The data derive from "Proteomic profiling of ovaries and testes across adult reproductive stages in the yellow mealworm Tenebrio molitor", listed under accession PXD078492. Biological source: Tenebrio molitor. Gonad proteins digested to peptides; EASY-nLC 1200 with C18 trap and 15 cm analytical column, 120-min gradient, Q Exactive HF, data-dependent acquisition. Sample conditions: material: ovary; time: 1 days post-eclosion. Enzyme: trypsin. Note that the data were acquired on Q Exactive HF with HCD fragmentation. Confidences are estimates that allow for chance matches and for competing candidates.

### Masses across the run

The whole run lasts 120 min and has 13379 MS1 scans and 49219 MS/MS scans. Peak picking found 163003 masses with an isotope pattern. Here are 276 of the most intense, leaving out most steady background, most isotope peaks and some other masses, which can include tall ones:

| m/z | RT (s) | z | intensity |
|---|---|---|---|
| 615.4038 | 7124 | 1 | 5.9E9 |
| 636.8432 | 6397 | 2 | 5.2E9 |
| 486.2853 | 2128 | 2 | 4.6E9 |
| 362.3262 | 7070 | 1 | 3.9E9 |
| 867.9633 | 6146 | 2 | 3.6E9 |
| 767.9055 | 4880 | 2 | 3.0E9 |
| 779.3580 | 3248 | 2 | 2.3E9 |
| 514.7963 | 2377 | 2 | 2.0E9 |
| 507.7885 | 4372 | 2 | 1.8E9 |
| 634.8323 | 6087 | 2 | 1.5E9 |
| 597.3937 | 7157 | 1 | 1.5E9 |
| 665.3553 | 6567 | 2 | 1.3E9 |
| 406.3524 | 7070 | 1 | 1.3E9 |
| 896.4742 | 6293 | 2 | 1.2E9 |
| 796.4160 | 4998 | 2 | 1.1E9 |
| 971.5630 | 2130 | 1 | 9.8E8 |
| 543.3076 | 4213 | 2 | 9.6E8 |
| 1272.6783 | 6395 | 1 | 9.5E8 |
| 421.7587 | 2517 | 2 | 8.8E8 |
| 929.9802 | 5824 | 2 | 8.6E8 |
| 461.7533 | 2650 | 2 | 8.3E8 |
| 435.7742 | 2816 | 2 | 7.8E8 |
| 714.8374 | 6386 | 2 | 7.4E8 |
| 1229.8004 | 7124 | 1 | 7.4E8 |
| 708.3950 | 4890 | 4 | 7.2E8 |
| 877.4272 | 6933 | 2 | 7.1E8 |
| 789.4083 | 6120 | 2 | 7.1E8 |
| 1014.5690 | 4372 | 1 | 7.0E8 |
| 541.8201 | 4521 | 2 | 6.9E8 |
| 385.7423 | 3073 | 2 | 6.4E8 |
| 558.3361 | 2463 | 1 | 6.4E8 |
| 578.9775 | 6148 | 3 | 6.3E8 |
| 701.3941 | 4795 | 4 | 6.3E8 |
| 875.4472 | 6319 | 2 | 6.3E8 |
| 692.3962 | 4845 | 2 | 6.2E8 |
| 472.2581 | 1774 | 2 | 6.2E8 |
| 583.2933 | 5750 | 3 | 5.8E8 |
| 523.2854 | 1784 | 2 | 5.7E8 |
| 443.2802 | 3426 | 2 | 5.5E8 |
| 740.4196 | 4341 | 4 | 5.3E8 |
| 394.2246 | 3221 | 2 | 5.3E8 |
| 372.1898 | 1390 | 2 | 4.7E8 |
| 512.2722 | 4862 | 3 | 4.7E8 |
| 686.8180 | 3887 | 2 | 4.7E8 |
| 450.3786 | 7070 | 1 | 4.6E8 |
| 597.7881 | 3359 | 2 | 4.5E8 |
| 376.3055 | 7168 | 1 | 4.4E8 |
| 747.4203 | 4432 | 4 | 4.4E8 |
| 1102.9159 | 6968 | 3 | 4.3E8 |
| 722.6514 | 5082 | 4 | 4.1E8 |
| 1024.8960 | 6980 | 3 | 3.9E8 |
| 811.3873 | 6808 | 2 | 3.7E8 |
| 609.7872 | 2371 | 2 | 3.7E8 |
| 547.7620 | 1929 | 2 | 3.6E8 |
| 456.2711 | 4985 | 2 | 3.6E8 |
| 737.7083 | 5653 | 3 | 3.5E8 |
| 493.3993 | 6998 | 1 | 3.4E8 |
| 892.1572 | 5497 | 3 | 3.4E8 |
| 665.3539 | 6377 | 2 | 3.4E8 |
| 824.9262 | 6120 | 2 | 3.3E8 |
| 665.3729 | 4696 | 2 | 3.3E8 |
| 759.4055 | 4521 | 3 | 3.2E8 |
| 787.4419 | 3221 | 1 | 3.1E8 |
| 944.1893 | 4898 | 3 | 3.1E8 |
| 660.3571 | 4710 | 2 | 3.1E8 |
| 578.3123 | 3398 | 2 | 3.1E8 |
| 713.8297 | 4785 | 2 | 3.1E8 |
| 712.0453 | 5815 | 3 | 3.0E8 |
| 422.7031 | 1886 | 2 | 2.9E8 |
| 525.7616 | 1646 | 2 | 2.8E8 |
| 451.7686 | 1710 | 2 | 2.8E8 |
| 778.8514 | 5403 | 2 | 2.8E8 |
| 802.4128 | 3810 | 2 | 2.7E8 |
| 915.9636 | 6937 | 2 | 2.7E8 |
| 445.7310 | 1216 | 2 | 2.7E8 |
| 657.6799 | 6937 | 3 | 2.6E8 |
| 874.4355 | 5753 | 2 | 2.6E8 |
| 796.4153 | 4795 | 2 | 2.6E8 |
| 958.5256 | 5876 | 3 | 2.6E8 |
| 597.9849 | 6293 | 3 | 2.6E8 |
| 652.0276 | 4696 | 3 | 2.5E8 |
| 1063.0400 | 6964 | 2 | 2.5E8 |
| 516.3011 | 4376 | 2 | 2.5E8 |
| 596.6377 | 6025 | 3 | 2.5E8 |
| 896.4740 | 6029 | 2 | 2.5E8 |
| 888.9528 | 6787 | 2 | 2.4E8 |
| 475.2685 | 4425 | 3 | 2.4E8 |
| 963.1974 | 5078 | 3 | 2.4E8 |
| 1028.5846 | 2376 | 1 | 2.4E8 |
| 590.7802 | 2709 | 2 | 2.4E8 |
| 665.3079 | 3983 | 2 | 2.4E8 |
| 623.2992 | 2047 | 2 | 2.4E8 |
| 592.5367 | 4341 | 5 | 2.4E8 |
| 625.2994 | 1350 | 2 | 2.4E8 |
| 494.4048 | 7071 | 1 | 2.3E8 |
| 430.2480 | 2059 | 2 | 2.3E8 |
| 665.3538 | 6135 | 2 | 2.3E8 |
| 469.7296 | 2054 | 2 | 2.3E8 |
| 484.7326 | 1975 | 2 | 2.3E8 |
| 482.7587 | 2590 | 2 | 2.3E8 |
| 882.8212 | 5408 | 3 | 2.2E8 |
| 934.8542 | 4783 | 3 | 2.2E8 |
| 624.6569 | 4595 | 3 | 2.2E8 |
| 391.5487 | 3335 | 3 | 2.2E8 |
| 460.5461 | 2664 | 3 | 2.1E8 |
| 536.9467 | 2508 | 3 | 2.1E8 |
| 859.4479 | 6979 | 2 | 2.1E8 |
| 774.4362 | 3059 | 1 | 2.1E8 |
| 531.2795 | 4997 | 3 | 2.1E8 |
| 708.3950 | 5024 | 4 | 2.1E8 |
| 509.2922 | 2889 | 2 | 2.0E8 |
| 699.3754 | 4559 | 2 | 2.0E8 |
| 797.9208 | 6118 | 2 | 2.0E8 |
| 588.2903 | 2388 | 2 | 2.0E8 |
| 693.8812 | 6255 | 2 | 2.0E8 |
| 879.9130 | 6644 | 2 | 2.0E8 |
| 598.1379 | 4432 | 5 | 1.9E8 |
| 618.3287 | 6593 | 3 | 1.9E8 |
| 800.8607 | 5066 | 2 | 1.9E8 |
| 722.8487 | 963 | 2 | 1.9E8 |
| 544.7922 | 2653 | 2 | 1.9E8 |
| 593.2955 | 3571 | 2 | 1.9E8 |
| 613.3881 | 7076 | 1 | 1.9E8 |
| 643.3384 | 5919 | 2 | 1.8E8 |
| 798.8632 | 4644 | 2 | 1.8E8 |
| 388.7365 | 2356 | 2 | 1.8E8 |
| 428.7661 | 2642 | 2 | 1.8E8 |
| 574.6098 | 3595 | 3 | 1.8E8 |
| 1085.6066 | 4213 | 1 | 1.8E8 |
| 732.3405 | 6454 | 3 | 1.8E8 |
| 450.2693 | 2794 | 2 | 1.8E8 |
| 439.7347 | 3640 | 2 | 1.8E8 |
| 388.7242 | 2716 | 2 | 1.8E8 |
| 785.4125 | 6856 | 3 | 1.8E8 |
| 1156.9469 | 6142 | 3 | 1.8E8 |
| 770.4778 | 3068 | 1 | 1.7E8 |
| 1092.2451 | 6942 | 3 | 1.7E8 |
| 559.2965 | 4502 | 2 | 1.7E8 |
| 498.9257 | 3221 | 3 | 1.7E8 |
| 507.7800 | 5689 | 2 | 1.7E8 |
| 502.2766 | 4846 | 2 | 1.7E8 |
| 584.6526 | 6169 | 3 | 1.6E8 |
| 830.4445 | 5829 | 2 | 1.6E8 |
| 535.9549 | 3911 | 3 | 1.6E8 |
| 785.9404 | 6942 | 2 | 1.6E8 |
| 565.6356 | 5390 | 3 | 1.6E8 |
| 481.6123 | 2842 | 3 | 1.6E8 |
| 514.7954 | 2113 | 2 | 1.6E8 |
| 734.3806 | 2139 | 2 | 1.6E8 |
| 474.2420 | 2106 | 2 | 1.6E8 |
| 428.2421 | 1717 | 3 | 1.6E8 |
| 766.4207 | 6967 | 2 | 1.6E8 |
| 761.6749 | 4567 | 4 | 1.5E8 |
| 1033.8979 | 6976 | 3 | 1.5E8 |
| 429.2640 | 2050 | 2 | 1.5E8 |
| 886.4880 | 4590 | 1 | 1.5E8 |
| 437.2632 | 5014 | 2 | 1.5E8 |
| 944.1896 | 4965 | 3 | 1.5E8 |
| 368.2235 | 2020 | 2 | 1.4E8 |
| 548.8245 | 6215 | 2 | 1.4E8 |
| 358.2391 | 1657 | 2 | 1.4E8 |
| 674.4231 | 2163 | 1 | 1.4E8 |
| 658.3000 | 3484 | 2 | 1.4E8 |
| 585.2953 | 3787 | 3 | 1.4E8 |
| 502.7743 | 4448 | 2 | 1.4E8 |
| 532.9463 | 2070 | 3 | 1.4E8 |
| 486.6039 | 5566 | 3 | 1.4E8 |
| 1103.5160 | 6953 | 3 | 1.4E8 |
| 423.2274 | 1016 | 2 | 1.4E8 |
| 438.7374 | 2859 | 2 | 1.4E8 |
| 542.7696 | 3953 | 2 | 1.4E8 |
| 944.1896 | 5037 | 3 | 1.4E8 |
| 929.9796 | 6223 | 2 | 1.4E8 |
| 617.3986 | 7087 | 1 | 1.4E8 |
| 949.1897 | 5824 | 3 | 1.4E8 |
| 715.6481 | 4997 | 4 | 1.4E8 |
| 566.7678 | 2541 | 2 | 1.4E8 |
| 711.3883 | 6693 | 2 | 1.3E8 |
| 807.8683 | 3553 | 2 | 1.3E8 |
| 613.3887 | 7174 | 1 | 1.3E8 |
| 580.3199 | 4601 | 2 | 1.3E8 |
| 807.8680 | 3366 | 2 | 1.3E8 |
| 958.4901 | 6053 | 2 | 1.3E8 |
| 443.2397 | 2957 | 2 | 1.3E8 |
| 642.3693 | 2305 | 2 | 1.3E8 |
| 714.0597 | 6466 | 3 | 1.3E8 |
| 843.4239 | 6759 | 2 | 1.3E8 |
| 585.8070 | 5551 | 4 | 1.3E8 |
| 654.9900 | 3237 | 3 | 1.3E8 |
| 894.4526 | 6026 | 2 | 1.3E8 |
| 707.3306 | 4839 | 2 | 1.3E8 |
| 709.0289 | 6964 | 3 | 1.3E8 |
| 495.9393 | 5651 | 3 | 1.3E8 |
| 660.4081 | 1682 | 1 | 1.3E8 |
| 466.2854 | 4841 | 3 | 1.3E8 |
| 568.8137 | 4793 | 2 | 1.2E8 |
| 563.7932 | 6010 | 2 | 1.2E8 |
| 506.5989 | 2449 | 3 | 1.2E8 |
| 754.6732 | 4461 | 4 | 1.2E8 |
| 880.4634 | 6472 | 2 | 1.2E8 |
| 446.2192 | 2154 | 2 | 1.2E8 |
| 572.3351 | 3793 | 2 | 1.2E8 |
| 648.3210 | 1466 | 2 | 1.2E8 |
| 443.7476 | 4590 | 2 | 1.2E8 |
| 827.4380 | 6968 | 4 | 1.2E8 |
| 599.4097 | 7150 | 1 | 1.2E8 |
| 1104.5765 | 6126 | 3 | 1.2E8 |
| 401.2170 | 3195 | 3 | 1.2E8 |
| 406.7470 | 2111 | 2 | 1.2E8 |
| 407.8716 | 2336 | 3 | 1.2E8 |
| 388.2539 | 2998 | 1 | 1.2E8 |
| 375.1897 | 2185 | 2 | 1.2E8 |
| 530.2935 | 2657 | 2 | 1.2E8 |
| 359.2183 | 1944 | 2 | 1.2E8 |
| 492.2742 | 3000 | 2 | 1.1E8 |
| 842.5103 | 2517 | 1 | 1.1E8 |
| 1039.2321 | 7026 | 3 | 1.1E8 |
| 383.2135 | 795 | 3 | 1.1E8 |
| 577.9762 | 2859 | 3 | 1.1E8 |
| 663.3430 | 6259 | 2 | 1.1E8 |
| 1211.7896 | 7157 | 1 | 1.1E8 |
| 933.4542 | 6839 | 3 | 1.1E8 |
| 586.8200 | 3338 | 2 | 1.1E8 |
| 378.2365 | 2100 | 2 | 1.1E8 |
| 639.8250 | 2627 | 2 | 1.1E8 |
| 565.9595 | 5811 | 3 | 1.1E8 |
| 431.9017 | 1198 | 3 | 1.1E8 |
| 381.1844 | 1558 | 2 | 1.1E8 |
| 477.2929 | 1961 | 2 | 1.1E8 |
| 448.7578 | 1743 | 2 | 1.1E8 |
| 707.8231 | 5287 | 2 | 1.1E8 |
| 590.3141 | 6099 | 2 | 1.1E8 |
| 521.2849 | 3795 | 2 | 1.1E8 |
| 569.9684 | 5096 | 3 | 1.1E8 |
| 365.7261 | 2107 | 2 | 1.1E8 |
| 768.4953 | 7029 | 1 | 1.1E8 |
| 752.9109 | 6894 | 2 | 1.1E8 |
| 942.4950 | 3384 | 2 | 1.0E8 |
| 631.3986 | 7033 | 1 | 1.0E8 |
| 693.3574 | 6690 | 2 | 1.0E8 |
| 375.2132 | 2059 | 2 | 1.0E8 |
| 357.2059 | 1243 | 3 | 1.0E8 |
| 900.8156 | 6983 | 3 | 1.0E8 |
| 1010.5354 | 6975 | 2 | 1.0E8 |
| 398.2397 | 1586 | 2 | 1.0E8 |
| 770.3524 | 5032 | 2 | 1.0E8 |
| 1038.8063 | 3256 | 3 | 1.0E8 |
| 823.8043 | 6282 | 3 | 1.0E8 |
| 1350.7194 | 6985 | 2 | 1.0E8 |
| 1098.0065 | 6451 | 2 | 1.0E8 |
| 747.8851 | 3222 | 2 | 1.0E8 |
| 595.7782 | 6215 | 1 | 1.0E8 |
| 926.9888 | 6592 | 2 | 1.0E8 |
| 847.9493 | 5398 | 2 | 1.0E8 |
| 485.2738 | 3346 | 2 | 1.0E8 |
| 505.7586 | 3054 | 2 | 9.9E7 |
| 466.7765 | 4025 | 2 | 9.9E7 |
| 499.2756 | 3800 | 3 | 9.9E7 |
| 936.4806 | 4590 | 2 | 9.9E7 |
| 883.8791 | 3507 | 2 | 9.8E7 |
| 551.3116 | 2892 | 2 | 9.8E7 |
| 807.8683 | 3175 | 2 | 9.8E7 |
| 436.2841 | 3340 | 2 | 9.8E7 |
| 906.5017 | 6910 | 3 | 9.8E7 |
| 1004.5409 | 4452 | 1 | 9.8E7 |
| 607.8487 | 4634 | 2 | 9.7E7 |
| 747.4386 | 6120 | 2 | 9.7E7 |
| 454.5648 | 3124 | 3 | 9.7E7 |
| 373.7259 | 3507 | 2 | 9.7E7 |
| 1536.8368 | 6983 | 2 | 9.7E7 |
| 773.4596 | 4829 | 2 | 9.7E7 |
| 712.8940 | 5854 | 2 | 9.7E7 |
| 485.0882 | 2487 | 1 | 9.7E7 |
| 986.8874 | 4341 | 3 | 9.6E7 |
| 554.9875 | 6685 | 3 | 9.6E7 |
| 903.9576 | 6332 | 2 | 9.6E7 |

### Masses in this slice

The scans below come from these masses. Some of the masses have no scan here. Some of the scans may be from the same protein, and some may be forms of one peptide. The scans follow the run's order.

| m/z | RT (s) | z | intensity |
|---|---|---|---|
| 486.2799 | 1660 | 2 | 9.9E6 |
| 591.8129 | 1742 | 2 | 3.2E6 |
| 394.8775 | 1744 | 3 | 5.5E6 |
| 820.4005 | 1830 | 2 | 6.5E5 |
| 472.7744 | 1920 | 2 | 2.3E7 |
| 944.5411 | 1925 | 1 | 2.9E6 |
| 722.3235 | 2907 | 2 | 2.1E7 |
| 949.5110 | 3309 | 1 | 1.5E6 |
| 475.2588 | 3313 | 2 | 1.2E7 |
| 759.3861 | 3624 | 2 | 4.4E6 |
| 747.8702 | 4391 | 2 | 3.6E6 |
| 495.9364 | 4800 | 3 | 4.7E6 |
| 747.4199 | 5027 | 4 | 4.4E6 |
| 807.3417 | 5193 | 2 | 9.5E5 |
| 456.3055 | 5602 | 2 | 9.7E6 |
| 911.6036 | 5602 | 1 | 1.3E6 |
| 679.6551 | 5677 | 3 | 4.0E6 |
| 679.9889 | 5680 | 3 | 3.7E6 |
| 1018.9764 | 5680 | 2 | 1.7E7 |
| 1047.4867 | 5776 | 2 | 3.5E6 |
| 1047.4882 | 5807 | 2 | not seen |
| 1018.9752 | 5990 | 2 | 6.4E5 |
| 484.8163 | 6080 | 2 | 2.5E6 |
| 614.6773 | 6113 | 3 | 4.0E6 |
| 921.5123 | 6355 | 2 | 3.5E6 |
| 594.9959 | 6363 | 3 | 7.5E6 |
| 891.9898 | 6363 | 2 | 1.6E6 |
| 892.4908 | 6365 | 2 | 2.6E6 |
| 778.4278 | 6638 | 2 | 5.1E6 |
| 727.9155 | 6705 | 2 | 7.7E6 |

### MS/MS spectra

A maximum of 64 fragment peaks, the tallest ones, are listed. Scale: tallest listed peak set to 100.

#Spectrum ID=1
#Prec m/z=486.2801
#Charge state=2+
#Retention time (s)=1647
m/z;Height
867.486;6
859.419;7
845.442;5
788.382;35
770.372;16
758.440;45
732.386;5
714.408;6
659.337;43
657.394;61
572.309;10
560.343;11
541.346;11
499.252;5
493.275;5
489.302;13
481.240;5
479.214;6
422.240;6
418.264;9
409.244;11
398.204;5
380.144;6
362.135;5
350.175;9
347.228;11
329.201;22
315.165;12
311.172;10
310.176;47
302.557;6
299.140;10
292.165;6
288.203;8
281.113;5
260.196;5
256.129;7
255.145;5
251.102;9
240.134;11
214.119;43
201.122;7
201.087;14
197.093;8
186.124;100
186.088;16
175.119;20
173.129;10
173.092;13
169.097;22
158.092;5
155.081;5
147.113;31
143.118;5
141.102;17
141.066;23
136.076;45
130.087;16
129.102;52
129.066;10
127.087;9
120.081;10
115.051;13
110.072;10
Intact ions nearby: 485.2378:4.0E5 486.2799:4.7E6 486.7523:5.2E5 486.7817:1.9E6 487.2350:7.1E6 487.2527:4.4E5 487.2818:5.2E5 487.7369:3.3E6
Sequence: NVTPAAASLK
Estimated confidence: almost certain, 99%
Not ruled out: -
Fragment matches:
- a2, 186.124
- y7, 657.394
- y1-18, 129.102
- y8, 758.440
- b2, 214.119
- y1, 147.113
- y7^2+, 329.201
- y1-17, 130.087
- y5, 489.302
- b3, 315.165
- y3, 347.228
- y6, 560.343
- int(PAA), 240.134
- int(PAAA), 311.172
- y4, 418.264
- b2-17, 197.093
- y2, 260.196
- int(PAAAS), 398.204

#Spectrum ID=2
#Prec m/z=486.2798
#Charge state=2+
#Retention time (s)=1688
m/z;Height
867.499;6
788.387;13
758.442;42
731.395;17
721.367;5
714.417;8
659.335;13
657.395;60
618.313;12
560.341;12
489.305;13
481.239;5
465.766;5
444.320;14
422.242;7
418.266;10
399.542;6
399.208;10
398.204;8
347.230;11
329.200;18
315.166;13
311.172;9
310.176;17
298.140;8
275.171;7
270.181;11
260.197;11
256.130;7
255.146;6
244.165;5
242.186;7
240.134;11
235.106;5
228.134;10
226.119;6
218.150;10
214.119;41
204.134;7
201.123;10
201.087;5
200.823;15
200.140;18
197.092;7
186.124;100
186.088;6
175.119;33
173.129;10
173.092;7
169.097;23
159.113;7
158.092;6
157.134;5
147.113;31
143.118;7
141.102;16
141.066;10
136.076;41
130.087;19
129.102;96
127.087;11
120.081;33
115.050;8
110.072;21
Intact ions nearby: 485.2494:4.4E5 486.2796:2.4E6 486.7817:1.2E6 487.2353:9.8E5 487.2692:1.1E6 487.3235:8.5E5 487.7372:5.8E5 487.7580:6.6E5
Same precursor as scan 1. Shared peaks include scan 1's y2, y3, y4, y5, y6, y7, y7^2+ and y8.
Sequence: NVTPAAASLK
Estimated confidence: almost certain, 99%
Not ruled out: -
Fragment matches:
- a2, 186.124
- y1-18, 129.102
- y7, 657.395
- y8, 758.442
- b2, 214.119
- y1, 147.113
- y1-17, 130.087
- y7^2+, 329.200
- b3, 315.166
- y5, 489.305
- y6, 560.341
- y3, 347.230
- y2, 260.197
- int(PAA), 240.134
- y4, 418.266
- int(PAAA), 311.172
- int(PAAAS), 398.204
- b3-17, 298.140
- b2-17, 197.092
- y2-18, 242.186

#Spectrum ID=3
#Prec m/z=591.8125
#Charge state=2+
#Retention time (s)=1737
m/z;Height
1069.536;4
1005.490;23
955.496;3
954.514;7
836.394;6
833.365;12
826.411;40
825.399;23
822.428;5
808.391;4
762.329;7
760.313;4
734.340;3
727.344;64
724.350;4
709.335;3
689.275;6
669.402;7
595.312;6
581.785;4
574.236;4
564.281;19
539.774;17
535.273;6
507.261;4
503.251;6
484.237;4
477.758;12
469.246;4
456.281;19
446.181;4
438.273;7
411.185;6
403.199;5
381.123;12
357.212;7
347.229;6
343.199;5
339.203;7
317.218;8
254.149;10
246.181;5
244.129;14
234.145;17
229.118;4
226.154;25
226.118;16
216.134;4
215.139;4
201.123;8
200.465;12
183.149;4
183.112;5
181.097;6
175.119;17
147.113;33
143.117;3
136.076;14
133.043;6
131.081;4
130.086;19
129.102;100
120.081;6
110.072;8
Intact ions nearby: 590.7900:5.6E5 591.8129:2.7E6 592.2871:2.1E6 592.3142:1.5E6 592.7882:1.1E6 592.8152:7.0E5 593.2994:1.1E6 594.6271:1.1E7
Sequence: LDKVYGC(cam)ISK
Estimated confidence: almost certain, 99%
Not ruled out: -
Fragment matches:
- y1-18, 129.102
- y6, 727.344
- y7, 826.411
- y1, 147.113
- y1-17, 130.086
- y5, 564.281
- b4, 456.281
- y2, 234.145
- int(DK), 244.129
- Y immonium, 136.076
- y8^2+, 477.758
- int(YGC(cam)), 381.123
- a2, 201.123
- b3, 357.212
- y8, 954.514
- b3-18, 339.203
- b4-18, 438.273
- y9^2+, 535.273
- b7, 836.394
- C(cam) immonium, 133.043
- y3, 347.229
- int(DKV), 343.199
- y4, 507.261
- b2, 229.118
- y8-17^2+, 469.246
- y9, 1069.536
- y2-18, 216.134
- y6-18, 709.335

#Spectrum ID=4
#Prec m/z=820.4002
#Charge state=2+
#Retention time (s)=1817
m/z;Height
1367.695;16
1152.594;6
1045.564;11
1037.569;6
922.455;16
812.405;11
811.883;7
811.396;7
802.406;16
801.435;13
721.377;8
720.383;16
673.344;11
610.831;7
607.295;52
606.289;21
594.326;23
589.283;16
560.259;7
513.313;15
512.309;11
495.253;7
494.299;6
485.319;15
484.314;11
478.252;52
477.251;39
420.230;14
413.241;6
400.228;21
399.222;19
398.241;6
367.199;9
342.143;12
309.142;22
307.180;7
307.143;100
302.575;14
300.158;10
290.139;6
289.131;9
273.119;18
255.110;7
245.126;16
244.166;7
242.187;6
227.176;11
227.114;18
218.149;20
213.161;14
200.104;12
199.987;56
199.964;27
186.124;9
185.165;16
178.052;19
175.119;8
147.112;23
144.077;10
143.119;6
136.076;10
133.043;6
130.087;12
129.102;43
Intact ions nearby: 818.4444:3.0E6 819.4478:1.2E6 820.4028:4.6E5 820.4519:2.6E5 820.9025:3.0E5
Sequence: no peptide assigned

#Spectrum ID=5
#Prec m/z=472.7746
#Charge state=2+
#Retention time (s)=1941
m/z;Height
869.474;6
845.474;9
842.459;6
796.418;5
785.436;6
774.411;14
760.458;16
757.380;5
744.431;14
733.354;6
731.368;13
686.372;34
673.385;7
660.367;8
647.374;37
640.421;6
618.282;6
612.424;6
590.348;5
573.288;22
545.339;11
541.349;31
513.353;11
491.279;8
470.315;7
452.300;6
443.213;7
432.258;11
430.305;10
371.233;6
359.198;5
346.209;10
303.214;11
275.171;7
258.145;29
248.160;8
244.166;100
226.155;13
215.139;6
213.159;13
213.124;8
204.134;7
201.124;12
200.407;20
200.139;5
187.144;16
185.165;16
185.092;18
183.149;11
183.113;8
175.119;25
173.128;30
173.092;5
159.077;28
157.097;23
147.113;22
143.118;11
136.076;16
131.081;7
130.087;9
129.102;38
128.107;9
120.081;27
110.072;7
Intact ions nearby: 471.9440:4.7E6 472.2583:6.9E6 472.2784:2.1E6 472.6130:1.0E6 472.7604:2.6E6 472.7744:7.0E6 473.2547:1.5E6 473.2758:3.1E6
Sequence: VTADVIAAGK
Estimated confidence: almost certain, 99%
Not ruled out: -
Fragment matches:
- a3, 244.166
- y1-18, 129.102
- a2, 173.128
- y3-17, 258.145
- y1, 147.113
- y8, 744.431
- b2, 201.124
- y4, 346.209
- y1-17, 130.087
- y9, 845.474
- b2-18, 183.113
- y2, 204.134
- y7, 673.385
- y3, 275.171
Likely also present: RLVTAVNDIEKR (3+, m/z 471.94): y1 175.119, y2 303.214, y3 432.258, b5 541.349, y4 545.339, y5 660.367, y6 774.411

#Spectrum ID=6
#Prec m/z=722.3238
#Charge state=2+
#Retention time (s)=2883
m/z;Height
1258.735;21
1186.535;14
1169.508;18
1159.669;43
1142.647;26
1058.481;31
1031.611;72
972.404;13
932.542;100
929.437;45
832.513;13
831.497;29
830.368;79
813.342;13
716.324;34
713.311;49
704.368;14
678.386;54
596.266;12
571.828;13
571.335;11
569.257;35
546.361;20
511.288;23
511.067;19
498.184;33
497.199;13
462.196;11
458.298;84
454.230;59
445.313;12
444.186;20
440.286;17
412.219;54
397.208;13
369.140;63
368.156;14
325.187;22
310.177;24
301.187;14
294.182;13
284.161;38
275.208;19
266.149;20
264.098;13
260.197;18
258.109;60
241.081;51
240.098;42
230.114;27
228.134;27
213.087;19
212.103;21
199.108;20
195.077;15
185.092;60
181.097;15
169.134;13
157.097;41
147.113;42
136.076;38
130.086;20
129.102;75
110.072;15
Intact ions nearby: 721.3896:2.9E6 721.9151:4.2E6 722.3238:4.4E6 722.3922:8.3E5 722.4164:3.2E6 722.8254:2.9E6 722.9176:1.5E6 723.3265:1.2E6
Sequence: QEQEVNFDGSYK
Estimated confidence: almost certain, 99%
Not ruled out: -
Fragment matches:
- y7, 830.368
- y1-18, 129.102
- b3-17, 369.140
- b2, 258.109
- y4, 454.230
- b2-17, 241.081
- y8, 929.437
- b2-18, 240.098
- y1, 147.113
- Y immonium, 136.076
- y5, 569.257
- y6, 716.324
- b4-17, 498.184
- y9, 1058.481
- a2, 230.114
- y2, 310.177
- y1-17, 130.086
- y10-17, 1169.508
- y10, 1186.535
- b3-18, 368.156
- y7-17, 813.342
- b8-18, 972.404
- b4-18, 497.199
- y3, 397.208
- b5-18, 596.266
Likely also present: SPVQVTGEVTGLKK (2+, m/z 721.91): b2 185.092, y2 275.208, b3 284.161, b4 412.219, y4 445.313, b5 511.288, y5 546.361, y8 831.497, y9 932.542, y10 1031.611, y11 1159.669, y12 1258.735

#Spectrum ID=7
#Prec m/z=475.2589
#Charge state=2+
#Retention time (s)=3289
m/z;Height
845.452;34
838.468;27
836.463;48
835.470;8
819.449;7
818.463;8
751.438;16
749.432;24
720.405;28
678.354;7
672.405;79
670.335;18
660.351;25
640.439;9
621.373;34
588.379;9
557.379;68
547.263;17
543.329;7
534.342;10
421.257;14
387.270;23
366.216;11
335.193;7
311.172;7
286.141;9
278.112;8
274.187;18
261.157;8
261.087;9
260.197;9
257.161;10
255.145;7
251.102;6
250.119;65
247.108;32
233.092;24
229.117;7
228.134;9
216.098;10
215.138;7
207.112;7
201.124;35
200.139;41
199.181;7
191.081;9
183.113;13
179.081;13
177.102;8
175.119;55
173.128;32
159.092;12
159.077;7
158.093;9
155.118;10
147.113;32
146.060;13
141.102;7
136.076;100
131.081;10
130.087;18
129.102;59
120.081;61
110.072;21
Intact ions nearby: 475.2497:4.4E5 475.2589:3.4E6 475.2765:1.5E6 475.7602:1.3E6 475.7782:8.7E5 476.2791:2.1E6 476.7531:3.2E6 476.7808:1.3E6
Sequence: NYDGLIVR
Estimated confidence: almost certain, 99%
Not ruled out: -
Fragment matches:
- Y immonium, 136.076
- y6, 672.405
- y5, 557.379
- a2, 250.119
- y1, 175.119
- y3, 387.270
- y2, 274.187
- y2-17, 257.161
- y1-17, 158.093
- int(DGL), 286.141
- b2-17, 261.087
- b2, 278.112
- y7, 835.470

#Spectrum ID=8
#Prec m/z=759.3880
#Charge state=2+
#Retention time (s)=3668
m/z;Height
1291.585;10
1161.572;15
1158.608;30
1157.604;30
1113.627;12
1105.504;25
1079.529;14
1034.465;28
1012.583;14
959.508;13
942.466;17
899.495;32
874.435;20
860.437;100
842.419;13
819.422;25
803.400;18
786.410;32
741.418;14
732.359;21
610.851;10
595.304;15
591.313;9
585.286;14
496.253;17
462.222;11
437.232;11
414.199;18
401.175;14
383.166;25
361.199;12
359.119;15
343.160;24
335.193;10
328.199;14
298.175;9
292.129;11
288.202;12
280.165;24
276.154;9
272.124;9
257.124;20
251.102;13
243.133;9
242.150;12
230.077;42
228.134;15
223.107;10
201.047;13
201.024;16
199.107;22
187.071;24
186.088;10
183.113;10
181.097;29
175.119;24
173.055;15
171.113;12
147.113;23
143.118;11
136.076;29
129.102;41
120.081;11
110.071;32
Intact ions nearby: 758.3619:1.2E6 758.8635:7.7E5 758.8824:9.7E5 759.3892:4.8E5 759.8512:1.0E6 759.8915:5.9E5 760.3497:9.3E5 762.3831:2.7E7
Sequence: AGAGVDNIDINAATSK with an M+1 precursor
Estimated confidence: highly likely, 85%
Not ruled out: -
Fragment matches:
- y1-18, 129.102
- y8, 819.422
- y1, 147.113
- b4, 257.124
- y11, 1161.572
- y3, 335.193
- y6, 591.313

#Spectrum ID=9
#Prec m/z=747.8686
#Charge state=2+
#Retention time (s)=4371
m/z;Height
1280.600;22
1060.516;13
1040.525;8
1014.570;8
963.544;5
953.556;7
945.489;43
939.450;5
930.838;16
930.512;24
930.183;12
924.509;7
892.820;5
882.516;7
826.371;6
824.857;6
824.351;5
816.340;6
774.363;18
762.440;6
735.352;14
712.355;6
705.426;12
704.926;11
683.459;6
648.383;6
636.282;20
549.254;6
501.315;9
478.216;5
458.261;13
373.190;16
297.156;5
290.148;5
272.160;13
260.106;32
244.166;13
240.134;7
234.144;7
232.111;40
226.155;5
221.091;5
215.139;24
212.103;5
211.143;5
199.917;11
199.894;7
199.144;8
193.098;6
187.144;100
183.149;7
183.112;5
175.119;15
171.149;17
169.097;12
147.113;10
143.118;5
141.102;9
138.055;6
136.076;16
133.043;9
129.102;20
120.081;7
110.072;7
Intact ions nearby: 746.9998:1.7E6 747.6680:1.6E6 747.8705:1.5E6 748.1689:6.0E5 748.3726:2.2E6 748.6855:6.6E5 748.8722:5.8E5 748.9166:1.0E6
Sequence: TIGYDPIVSAEDSK
Estimated confidence: almost certain, 99%
Not ruled out: -
Fragment matches:
- a2, 187.144
- y9, 945.489
- b2, 215.139
- y12, 1280.600
- y1-18, 129.102
- y6, 636.282
- Y immonium, 136.076
- y7, 735.352
- b3, 272.160
- a3, 244.166
- y10, 1060.516
- y1, 147.113
- y2, 234.144
- y5, 549.254
- y4, 478.216

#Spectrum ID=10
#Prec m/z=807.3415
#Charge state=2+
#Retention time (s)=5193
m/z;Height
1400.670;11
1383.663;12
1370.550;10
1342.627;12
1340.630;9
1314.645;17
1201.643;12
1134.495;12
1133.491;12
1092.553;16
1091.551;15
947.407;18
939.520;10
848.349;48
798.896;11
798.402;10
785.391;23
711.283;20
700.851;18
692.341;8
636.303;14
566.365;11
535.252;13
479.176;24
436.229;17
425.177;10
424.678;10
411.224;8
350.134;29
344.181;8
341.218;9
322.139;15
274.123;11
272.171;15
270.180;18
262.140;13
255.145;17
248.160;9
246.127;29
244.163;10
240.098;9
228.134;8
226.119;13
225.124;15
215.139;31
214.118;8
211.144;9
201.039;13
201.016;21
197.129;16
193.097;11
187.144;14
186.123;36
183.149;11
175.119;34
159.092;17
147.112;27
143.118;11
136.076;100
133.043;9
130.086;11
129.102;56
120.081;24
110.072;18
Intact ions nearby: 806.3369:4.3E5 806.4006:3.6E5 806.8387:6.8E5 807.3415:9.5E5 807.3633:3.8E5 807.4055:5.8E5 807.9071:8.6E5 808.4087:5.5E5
Sequence: ELGDGDENFTSWDK with an M+1 precursor
Estimated confidence: highly likely, 90%
Not ruled out: -
Fragment matches:
- y1-18, 129.102
- a2, 215.139
- y1, 147.112
- F immonium, 120.081
- W immonium, 159.092
- b2-18, 225.124
- y5, 636.303
- y2, 262.140
- y4, 535.252
- y1-17, 130.086
- y12, 1370.550

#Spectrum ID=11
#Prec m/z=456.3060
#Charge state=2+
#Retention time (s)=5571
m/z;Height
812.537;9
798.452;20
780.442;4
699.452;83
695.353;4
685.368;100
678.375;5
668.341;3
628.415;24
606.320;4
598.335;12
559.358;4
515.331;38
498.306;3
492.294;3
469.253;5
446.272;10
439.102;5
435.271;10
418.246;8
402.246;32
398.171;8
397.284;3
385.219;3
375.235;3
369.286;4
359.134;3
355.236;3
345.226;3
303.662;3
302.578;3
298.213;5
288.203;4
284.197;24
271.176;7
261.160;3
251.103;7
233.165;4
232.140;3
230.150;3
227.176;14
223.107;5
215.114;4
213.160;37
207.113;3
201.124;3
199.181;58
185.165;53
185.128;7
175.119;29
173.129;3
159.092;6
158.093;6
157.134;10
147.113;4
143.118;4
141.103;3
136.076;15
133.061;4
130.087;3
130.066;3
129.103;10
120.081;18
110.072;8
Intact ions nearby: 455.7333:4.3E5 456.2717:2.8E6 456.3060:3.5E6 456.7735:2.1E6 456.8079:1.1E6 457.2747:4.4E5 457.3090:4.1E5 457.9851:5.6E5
Sequence: VLAILGLGR
Estimated confidence: almost certain, 99%
Not ruled out: -
Fragment matches:
- y7, 699.452
- int(IL-28), 199.181
- a2, 185.165
- y5, 515.331
- b2, 213.160
- y4, 402.246
- y1, 175.119
- y6, 628.415
- b3, 284.197
- int(IL), 227.176
- int(LA-28), 157.134
- y8, 812.537
- int(LA), 185.128
- y1-17, 158.093
- int(LAI), 298.213
- y2-17, 215.114
- a4, 369.286
- b4, 397.284
- y2, 232.140
- y3, 345.226
- int(AILG), 355.236
- y4-17, 385.219
- y5-17, 498.306

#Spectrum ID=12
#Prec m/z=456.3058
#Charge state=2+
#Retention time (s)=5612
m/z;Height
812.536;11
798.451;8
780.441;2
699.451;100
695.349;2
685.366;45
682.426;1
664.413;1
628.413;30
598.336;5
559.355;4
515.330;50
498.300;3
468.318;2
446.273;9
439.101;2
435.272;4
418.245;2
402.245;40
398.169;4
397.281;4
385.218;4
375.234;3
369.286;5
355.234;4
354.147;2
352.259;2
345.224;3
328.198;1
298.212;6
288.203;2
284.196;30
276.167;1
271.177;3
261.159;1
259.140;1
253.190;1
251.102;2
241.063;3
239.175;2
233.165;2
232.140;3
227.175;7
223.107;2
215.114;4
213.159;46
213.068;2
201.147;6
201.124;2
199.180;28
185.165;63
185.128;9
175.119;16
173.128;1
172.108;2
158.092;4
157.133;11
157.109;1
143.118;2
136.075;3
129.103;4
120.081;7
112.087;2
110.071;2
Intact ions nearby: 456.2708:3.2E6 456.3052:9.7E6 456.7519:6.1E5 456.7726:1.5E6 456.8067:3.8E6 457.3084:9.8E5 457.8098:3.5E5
The same precursor as scan 11. Shared peaks include scan 11's y1, y2, y3, y4, y5, y6, y7 and y8.
Sequence: VLAILGLGR
Estimated confidence: almost certain, 99%
Not ruled out: -
Fragment matches:
- y7, 699.451
- a2, 185.165
- y5, 515.330
- b2, 213.159
- y4, 402.245
- b3, 284.196
- y6, 628.413
- int(IL-28), 199.180
- y1, 175.119
- int(LA-28), 157.133
- y8, 812.536
- int(LA), 185.128
- int(IL), 227.175
- int(LAI), 298.212
- a4, 369.286
- y1-17, 158.092
- y4-17, 385.218
- b4, 397.281
- y2-17, 215.114
- int(AILG), 355.234
- y5-17, 498.300
- y2, 232.140
- y3, 345.224
- R-17 immonium, 112.087
- y7-17, 682.426
- y3-17, 328.198
- y1-18, 157.109

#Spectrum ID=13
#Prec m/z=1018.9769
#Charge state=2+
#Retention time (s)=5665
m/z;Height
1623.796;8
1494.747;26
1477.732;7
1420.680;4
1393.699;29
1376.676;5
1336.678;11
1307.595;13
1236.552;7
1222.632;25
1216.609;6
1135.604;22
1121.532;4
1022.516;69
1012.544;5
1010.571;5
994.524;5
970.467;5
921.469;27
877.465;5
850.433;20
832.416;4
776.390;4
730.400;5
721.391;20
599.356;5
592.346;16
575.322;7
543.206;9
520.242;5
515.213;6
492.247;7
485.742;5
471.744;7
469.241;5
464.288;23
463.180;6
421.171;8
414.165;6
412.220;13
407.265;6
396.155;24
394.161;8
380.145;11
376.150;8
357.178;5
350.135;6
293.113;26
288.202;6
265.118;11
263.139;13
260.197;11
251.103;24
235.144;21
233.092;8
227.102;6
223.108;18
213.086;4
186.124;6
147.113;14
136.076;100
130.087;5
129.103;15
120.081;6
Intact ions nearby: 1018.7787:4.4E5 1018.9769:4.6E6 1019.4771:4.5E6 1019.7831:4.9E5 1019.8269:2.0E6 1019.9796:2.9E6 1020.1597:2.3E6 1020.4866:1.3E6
Sequence: YSYETGNSITAEEQGFLK
Estimated confidence: almost certain, 99%
Not ruled out: -
Fragment matches:
- Y immonium, 136.076
- y9, 1022.516
- y13, 1393.699
- y8, 921.469
- y14, 1494.747
- int(YE), 293.113
- y11, 1222.632
- b3-18, 396.155
- b2, 251.103
- y4, 464.288
- y10, 1135.604
- y6, 721.391
- y7, 850.433
- a2, 223.108
- y5, 592.346
- y1-18, 129.103
- y1, 147.113
- int(YE-28), 265.118
- y12, 1336.678
- int(SYE), 380.145
- y2, 260.197
- b4, 543.206
- int(YET-18), 376.150
- y15, 1623.796
- int(YET), 394.161
- b2-18, 233.092
- y5-17, 575.322
- y14-17, 1477.732
- a4, 515.213
- F immonium, 120.081
- b3, 414.165
- y3, 407.265
- y1-17, 130.087
- y13-17, 1376.676
- y7-18, 832.416

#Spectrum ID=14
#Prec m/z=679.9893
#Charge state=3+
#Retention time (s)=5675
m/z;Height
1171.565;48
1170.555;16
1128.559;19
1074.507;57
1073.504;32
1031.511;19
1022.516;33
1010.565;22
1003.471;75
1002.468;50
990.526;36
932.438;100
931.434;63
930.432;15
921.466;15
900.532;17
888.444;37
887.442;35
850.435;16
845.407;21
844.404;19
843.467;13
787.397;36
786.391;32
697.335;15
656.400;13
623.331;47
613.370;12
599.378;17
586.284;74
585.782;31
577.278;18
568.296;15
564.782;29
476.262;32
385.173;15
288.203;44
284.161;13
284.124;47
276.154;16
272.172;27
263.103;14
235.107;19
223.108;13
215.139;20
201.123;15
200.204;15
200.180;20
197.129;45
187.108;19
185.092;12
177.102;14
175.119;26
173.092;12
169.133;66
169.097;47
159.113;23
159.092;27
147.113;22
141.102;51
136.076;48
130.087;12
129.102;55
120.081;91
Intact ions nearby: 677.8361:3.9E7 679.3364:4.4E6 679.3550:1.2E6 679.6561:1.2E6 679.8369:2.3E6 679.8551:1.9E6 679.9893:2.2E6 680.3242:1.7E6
Sequence: YSYETGNSITAEEQGFLK with an M+1 precursor
Estimated confidence: highly likely, 85%
Not ruled out: -
Fragment matches:
- F immonium, 120.081
- y1-18, 129.102
- Y immonium, 136.076
- y9, 1022.516
- y1, 147.113
- y7, 850.435
- y10^2+, 568.296
- y8, 921.466
- a2, 223.108
- y1-17, 130.087

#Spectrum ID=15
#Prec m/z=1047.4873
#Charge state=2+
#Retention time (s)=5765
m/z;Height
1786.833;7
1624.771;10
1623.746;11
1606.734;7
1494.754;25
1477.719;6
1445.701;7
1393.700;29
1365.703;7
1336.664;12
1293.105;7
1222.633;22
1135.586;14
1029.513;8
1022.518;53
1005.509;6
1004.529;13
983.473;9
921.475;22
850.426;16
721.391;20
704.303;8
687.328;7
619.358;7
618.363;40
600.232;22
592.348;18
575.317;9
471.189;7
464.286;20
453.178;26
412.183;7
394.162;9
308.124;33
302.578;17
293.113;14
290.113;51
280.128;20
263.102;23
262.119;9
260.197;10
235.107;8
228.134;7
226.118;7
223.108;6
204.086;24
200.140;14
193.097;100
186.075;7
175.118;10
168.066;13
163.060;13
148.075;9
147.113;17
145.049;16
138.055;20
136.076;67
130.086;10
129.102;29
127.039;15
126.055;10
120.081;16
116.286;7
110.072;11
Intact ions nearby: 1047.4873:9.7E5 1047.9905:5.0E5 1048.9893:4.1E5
Compared with scan 13, this peptide measures about 57.02 Da heavier. Recurring here: scan 13's y6, y7, y8, y9, y11, y12, y13 and y14. Shifted by that mass: that scan's b2 to 308.124, b3 to 471.189, b4 to 600.232.
Sequence: (cam)-YSYETGNSITAEEQGFLK
Estimated confidence: more likely than not, 70%
Not ruled out: -
Fragment matches:
- a1, 193.097
- Y immonium, 136.076
- y9, 1022.518
- b2-18, 290.113
- b2, 308.124
- y1-18, 129.102
- y13, 1393.700
- b3-18, 453.178
- y14, 1494.754
- b4, 600.232
- y11, 1222.633
- y8, 921.475
- y6, 721.391
- y4, 464.286
- a2, 280.128
- y5, 592.348
- y1, 147.113
- y7, 850.426
- F immonium, 120.081
- int(YE), 293.113
- y12, 1336.664
- y2, 260.197
- y1-17, 130.086
- int(YET), 394.162
- y5-17, 575.317
- y16, 1786.833
- b3, 471.189
- y14-17, 1477.719

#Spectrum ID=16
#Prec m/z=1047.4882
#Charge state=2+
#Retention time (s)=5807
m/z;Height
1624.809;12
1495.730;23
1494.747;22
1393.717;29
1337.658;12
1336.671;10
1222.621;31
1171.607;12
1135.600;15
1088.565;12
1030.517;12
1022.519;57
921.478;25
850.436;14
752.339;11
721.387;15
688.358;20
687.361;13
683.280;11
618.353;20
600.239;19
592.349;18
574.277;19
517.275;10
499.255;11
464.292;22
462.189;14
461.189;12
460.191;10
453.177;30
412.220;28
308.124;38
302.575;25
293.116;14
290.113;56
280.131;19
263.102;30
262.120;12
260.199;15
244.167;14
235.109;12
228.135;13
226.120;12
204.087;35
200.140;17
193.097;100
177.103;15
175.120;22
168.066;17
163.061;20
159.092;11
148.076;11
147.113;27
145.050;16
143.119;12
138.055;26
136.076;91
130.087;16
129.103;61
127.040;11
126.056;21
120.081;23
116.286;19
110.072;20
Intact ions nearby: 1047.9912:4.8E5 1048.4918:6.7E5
Against scan 13, this peptide measures about 57.02 Da heavier. Recurring here: scan 13's y7, y8, y9, y10, y11, y12, y13 and y14. Moved by the same mass: scan 13's b2 to 308.124, b4 to 600.239.
Sequence: (cam)-YSYETGNSITAEEQGFLK
Estimated confidence: more likely than not, 70%
Not ruled out: -
Fragment matches:
- a1, 193.097
- Y immonium, 136.076
- y1-18, 129.103
- y9, 1022.519
- b2-18, 290.113
- b2, 308.124
- y11, 1222.621
- b3-18, 453.177
- y13, 1393.717
- y1, 147.113
- y8, 921.478
- F immonium, 120.081
- y4, 464.292
- y14, 1494.747
- y13-18^2+, 688.358
- a2, 280.131
- b4, 600.239
- y5, 592.349
- y1-17, 130.087
- y10, 1135.600
- y6, 721.387
- y2, 260.199
- int(YE), 293.116
- y7, 850.436
- b5-18, 683.280
- y12, 1336.671

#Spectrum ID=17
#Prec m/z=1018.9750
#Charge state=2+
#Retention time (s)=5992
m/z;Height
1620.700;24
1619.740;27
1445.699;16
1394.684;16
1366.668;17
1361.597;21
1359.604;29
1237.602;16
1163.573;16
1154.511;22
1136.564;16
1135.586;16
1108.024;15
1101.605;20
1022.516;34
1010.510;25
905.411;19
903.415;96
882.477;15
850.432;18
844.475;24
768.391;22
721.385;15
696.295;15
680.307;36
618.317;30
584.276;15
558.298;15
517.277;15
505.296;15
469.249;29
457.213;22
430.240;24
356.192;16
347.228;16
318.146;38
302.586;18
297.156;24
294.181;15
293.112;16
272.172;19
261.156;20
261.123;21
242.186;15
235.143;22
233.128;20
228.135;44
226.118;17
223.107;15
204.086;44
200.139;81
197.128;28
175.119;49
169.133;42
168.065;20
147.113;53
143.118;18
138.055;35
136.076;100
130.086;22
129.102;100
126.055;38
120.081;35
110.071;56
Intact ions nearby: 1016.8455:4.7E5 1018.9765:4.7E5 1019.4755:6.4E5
Same precursor as scan 13, but 5 min later. Shared peaks include scan 13's y1, y6, y7, y9 and y10.
Sequence: YSYETGNSITAEEQGFLK
Estimated confidence: highly likely, 90%
Not ruled out: -
Fragment matches:
- Y immonium, 136.076
- y1-18, 129.102
- y1, 147.113
- F immonium, 120.081
- y9, 1022.516
- y1-17, 130.086
- y7, 850.432
- y10, 1135.586
- a2, 223.107
- y6, 721.385
- y2-18, 242.186

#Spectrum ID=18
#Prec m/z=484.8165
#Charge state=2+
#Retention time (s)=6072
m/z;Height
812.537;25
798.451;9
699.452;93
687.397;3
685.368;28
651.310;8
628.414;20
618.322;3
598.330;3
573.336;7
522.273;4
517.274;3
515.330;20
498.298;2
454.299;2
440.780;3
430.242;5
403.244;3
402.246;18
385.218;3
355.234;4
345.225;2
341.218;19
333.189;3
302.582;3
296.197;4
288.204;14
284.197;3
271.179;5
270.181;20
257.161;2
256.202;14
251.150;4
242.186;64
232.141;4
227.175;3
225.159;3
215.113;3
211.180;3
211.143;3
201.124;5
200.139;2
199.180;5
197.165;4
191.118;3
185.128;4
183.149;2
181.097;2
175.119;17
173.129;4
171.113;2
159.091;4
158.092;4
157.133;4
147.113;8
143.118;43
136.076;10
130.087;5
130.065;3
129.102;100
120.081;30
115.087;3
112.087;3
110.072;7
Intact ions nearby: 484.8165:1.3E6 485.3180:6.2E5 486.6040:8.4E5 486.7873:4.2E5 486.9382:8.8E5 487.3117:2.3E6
Compared with scan 11, the neutral mass is about 57.02 Da heavier. The peaks in common include scan 11's y1, y2, y3, y4, y5, y6, y7 and y8. Shifted by that mass: scan 11's b2 to 270.181, b3 to 341.218, b4 to 454.299.
Sequence: (cam)-VLAILGLGR
Estimated confidence: highly likely, 85%
Not ruled out: -
Fragment matches:
- a1, 129.102
- y7, 699.452
- a2, 242.186
- int(LG-28), 143.118
- y8, 812.537
- y5, 515.330
- b2, 270.181
- y6, 628.414
- b3, 341.218
- y4, 402.246
- y1, 175.119
- int(IL-28), 199.180
- int(LA-28), 157.133
- y1-17, 158.092
- y2, 232.141
- int(AILG), 355.234
- int(LA), 185.128
- y2-17, 215.113
- R-17 immonium, 112.087
- int(IL), 227.175
- y4-17, 385.218
- int(ILG), 284.197
- int(LG), 171.113
- y3, 345.225
- b4, 454.299

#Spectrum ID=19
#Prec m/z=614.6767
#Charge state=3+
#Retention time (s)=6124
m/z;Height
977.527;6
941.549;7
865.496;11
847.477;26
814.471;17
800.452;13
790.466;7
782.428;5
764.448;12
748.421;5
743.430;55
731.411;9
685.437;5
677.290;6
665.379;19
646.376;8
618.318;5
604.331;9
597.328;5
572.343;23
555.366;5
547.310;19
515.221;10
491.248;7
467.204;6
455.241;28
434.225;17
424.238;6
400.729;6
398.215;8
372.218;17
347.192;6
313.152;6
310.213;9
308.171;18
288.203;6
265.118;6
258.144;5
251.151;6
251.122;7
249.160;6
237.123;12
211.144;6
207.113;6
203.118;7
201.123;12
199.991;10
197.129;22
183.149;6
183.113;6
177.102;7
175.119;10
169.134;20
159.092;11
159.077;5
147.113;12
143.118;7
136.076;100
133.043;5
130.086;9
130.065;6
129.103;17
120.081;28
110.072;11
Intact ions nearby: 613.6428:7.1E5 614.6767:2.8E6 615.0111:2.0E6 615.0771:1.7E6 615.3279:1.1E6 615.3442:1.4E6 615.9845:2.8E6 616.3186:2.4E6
Sequence: (cam)-IHFPLVTYAPVISAEK
Estimated confidence: about even, 40%
Not ruled out: IH(cam)FPLVTYAPVISAEK [less likely, 30%]
The site of the modification is ambiguous.
Fragment matches (first sequence):
- Y immonium, 136.076
- y7, 743.430
- b3, 455.241
- F immonium, 120.081
- b7-18, 847.477
- int(PV), 197.129
- int(PV-28), 169.134
- y5, 547.310
- b5, 665.379
- b2, 308.171
- y8, 814.471
- y4, 434.225
- y1-18, 129.103
- y7^2+, 372.218
- int(VT), 201.123
- b6, 764.448
- int(TY-28), 237.123
- y1, 147.113
- b7, 865.496
- H immonium, 110.072
- int(PLV), 310.213
- y1-17, 130.086
- y6, 646.376
- a1, 143.118
- int(VT-18), 183.113
- int(PL-28), 183.149
- int(TY), 265.118
- int(PL), 211.144
- y9, 977.527
- y3, 347.192
- y2-18, 258.144
- int(SA), 159.077
- int(PVISAE), 597.328
- b13^2+, 748.421

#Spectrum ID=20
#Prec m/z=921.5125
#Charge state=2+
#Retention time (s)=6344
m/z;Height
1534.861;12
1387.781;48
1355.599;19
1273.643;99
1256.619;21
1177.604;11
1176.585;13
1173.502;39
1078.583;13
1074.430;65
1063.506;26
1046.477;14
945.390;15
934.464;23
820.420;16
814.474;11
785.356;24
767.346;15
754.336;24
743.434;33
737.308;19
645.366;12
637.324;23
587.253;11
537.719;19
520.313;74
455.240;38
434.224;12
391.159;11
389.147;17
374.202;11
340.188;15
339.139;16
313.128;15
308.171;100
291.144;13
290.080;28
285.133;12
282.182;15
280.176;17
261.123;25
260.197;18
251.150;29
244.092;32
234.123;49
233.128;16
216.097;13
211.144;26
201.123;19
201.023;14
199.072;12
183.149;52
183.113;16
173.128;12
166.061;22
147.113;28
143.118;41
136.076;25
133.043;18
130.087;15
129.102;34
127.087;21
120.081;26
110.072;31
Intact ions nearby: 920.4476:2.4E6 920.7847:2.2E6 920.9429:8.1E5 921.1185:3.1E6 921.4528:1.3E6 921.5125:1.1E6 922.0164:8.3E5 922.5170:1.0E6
Sequence: IH(cam)FPLVTYAPVISAEK
Estimated confidence: less likely, 20%
Not ruled out: (cam)-IHFPLVTYAPVISAEK [less likely, 15%]
The site of the modification is ambiguous.
Fragment matches (first sequence):
- b2, 308.171
- y13, 1387.781
- b3, 455.240
- y1-18, 129.102
- y7, 743.434
- H immonium, 110.072
- y1, 147.113
- F immonium, 120.081
- Y immonium, 136.076
- a2, 280.176
- y1-17, 130.087
- y10, 1078.583
- y4, 434.224
- y14, 1534.861
- y8, 814.474

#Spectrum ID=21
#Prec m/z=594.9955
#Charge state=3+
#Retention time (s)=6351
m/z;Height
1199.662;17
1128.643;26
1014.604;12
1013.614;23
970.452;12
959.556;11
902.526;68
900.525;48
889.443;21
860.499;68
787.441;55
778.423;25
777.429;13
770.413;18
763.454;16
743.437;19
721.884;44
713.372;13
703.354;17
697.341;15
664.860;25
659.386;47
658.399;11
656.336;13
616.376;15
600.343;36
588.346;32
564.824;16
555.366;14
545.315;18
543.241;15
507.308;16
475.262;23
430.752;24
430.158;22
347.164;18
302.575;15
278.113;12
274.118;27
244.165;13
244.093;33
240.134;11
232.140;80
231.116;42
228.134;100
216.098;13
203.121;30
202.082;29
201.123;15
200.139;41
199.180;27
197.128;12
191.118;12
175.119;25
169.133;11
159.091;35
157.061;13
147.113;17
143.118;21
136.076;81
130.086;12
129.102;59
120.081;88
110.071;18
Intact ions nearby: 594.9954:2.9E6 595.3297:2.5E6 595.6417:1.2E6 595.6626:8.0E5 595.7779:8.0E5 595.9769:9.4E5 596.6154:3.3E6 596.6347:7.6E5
Sequence: GGIINEADLLQALKDGR
Estimated confidence: almost certain, 99%
Not ruled out: -
Fragment matches:
- b3, 228.134
- y2, 232.140
- y7, 787.441
- y8, 900.525
- y6, 659.386
- y13^2+, 721.884
- a3, 200.139
- y11^2+, 600.343
- int(NE), 244.093
- y5, 588.346
- y10, 1128.643
- y14^2+, 778.423
- y12^2+, 664.860
- y1, 175.119
- y4, 475.262
- y9, 1013.614
- int(NEAD), 430.158
- y3, 347.164
- y7-17, 770.413
- y11, 1199.662
- y10^2+, 564.824
- y9^2+, 507.308
- y13-17^2+, 713.372
- int(NE-28), 216.098

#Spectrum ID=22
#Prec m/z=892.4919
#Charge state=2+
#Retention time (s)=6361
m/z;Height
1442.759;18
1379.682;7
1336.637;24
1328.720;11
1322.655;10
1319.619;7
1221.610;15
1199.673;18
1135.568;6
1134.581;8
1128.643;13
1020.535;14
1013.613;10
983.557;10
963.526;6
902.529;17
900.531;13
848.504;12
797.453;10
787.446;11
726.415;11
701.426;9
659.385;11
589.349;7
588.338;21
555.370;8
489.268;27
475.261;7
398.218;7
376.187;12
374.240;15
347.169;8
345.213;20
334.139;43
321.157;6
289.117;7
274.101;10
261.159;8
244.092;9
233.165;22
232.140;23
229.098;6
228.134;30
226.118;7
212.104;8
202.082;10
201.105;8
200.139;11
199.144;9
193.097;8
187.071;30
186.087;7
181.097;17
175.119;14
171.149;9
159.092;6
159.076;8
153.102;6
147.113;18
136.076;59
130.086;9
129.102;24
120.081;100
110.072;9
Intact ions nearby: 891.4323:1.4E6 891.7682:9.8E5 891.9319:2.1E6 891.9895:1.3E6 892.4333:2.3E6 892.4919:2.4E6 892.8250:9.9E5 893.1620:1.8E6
Sequence: GGIINEADLLQALKDGR with an M+1 precursor
Estimated confidence: almost certain, 99%
Not ruled out: -
Fragment matches:
- b3, 228.134
- y2, 232.140
- y5, 588.338
- y13, 1442.759
- y11, 1199.673
- y1, 175.119
- y8, 900.531
- y10, 1128.643
- y12, 1328.720
- y6, 659.385
- y7, 787.446
- a3, 200.139
- y9, 1013.613
- y3, 347.169
- y4, 475.261

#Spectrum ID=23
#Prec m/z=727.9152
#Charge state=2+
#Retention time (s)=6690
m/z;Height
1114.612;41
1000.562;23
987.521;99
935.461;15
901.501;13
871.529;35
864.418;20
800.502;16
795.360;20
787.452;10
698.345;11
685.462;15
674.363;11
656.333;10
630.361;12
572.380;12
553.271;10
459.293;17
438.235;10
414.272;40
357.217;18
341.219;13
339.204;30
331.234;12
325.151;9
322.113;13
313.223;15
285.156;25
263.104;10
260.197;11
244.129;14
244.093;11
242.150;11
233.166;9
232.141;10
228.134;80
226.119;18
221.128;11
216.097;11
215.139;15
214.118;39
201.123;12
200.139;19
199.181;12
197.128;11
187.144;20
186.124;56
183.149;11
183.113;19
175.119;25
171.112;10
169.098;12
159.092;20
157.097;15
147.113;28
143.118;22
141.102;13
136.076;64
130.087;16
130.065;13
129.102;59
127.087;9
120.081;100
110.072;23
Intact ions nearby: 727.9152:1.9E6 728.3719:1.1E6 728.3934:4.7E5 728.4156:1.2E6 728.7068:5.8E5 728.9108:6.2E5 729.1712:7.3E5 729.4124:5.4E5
Against scan 21, the neutral mass is about 328.15 Da lighter. Shared peaks include scan 21's b3. Moved by the same mass: scan 21's y4 to 147.113 (y1 here), y5 to 260.197 (y2 here), y6 to 331.234 (y3 here), y7 to 459.293 (y4 here), y8 to 572.380 (y5 here).
Sequence: GGIINEADLLQALK
Estimated confidence: almost certain, 99%
Not ruled out: -
Fragment matches:
- b3, 228.134
- y1-18, 129.102
- y10, 1114.612
- y8, 871.529
- y1, 147.113
- y9, 1000.562
- a3, 200.139
- y4, 459.293
- y1-17, 130.087
- y6, 685.462
- y3-18, 313.223
- b4, 341.219
- y5, 572.380
- y3, 331.234
- y2, 260.197
- b5-17, 438.235

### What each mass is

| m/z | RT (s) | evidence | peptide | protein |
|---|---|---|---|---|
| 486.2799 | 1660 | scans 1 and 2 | NVTPAAASLK | D-3-phosphoglycerate dehydrogenase (A0A8J6LD10) |
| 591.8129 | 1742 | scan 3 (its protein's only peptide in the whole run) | LDKVYGC(cam)ISK | Uncharacterized protein (A0A8J6H6N3) (rests on one peptide) |
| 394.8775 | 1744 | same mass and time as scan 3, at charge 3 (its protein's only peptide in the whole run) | LDKVYGC(cam)ISK | Uncharacterized protein (A0A8J6H6N3) (rests on one peptide) |
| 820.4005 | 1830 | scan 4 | unknown | - |
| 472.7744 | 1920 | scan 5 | VTADVIAAGK | D-3-phosphoglycerate dehydrogenase (A0A8J6LD10) |
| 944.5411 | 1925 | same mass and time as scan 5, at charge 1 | VTADVIAAGK | D-3-phosphoglycerate dehydrogenase (A0A8J6LD10) |
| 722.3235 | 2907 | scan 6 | QEQEVNFDGSYK | Uncharacterized protein (A0A8J6H8K1) |
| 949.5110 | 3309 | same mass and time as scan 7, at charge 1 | NYDGLIVR | D-3-phosphoglycerate dehydrogenase (A0A8J6LD10) |
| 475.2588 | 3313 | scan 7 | NYDGLIVR | D-3-phosphoglycerate dehydrogenase (A0A8J6LD10) |
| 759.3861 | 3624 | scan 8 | AGAGVDNIDINAATSK with an M+1 precursor | D-3-phosphoglycerate dehydrogenase (A0A8J6LD10) |
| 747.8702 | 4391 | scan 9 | TIGYDPIVSAEDSK | D-3-phosphoglycerate dehydrogenase (A0A8J6LD10) |
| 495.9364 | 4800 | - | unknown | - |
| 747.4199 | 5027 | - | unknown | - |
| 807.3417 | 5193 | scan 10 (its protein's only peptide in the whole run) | ELGDGDENFTSWDK with an M+1 precursor | Uncharacterized protein (A0A8J6H6N3) (rests on one peptide) |
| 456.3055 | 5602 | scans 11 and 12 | VLAILGLGR | D-3-phosphoglycerate dehydrogenase (A0A8J6LD10) |
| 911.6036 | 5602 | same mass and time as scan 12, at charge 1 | VLAILGLGR | D-3-phosphoglycerate dehydrogenase (A0A8J6LD10) |
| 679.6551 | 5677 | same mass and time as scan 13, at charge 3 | YSYETGNSITAEEQGFLK | Uncharacterized protein (A0A8J6H8K1) |
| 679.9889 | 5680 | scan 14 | YSYETGNSITAEEQGFLK with an M+1 precursor | Uncharacterized protein (A0A8J6H8K1) |
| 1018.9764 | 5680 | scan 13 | YSYETGNSITAEEQGFLK | Uncharacterized protein (A0A8J6H8K1) |
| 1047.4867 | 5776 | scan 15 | (cam)-YSYETGNSITAEEQGFLK (uncertain) | Uncharacterized protein (A0A8J6H8K1), if the peptide is right |
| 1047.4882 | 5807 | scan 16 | (cam)-YSYETGNSITAEEQGFLK (uncertain) | Uncharacterized protein (A0A8J6H8K1), if the peptide is right |
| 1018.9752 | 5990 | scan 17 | YSYETGNSITAEEQGFLK | Uncharacterized protein (A0A8J6H8K1) |
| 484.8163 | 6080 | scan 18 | (cam)-VLAILGLGR | D-3-phosphoglycerate dehydrogenase (A0A8J6LD10) |
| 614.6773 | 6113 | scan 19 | (cam)-IHFPLVTYAPVISAEK (only a guess) | Tubulin alpha chain (A0A8J6HG40), if the peptide is right |
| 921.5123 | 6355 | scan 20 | IH(cam)FPLVTYAPVISAEK (only a guess) | Tubulin alpha chain (A0A8J6HG40), if the peptide is right |
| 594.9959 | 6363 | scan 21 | GGIINEADLLQALKDGR | D-3-phosphoglycerate dehydrogenase (A0A8J6LD10) |
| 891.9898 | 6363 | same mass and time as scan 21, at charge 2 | GGIINEADLLQALKDGR | D-3-phosphoglycerate dehydrogenase (A0A8J6LD10) |
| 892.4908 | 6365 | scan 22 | GGIINEADLLQALKDGR with an M+1 precursor | D-3-phosphoglycerate dehydrogenase (A0A8J6LD10) |
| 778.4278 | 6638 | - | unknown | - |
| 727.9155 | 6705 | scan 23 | GGIINEADLLQALK | D-3-phosphoglycerate dehydrogenase (A0A8J6LD10) |

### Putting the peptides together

- Scans 1, 2, 5, 7, 8, 9, 11, 12, 18, 21, 22 and 23: 8 peptides of D-3-phosphoglycerate dehydrogenase (GEV33_004922, A0A8J6LD10). These scans cover residues 13-20, 25-34, 42-57, 86-95, 113-121, 137-150 and 203-219 of its 246 residues.
- Scans 3 and 10: 2 peptides of Uncharacterized protein (GEV33_014079, A0A8J6H6N3). These scans cover residues 18-31 and 70-79 of its 182 residues.
- Scans 6, 13, 14 and 17: 2 peptides of Uncharacterized protein (GEV33_012712, A0A8J6H8K1). These scans cover residues 297-326 of its 399 residues. Scans 15 and 16 may belong here too.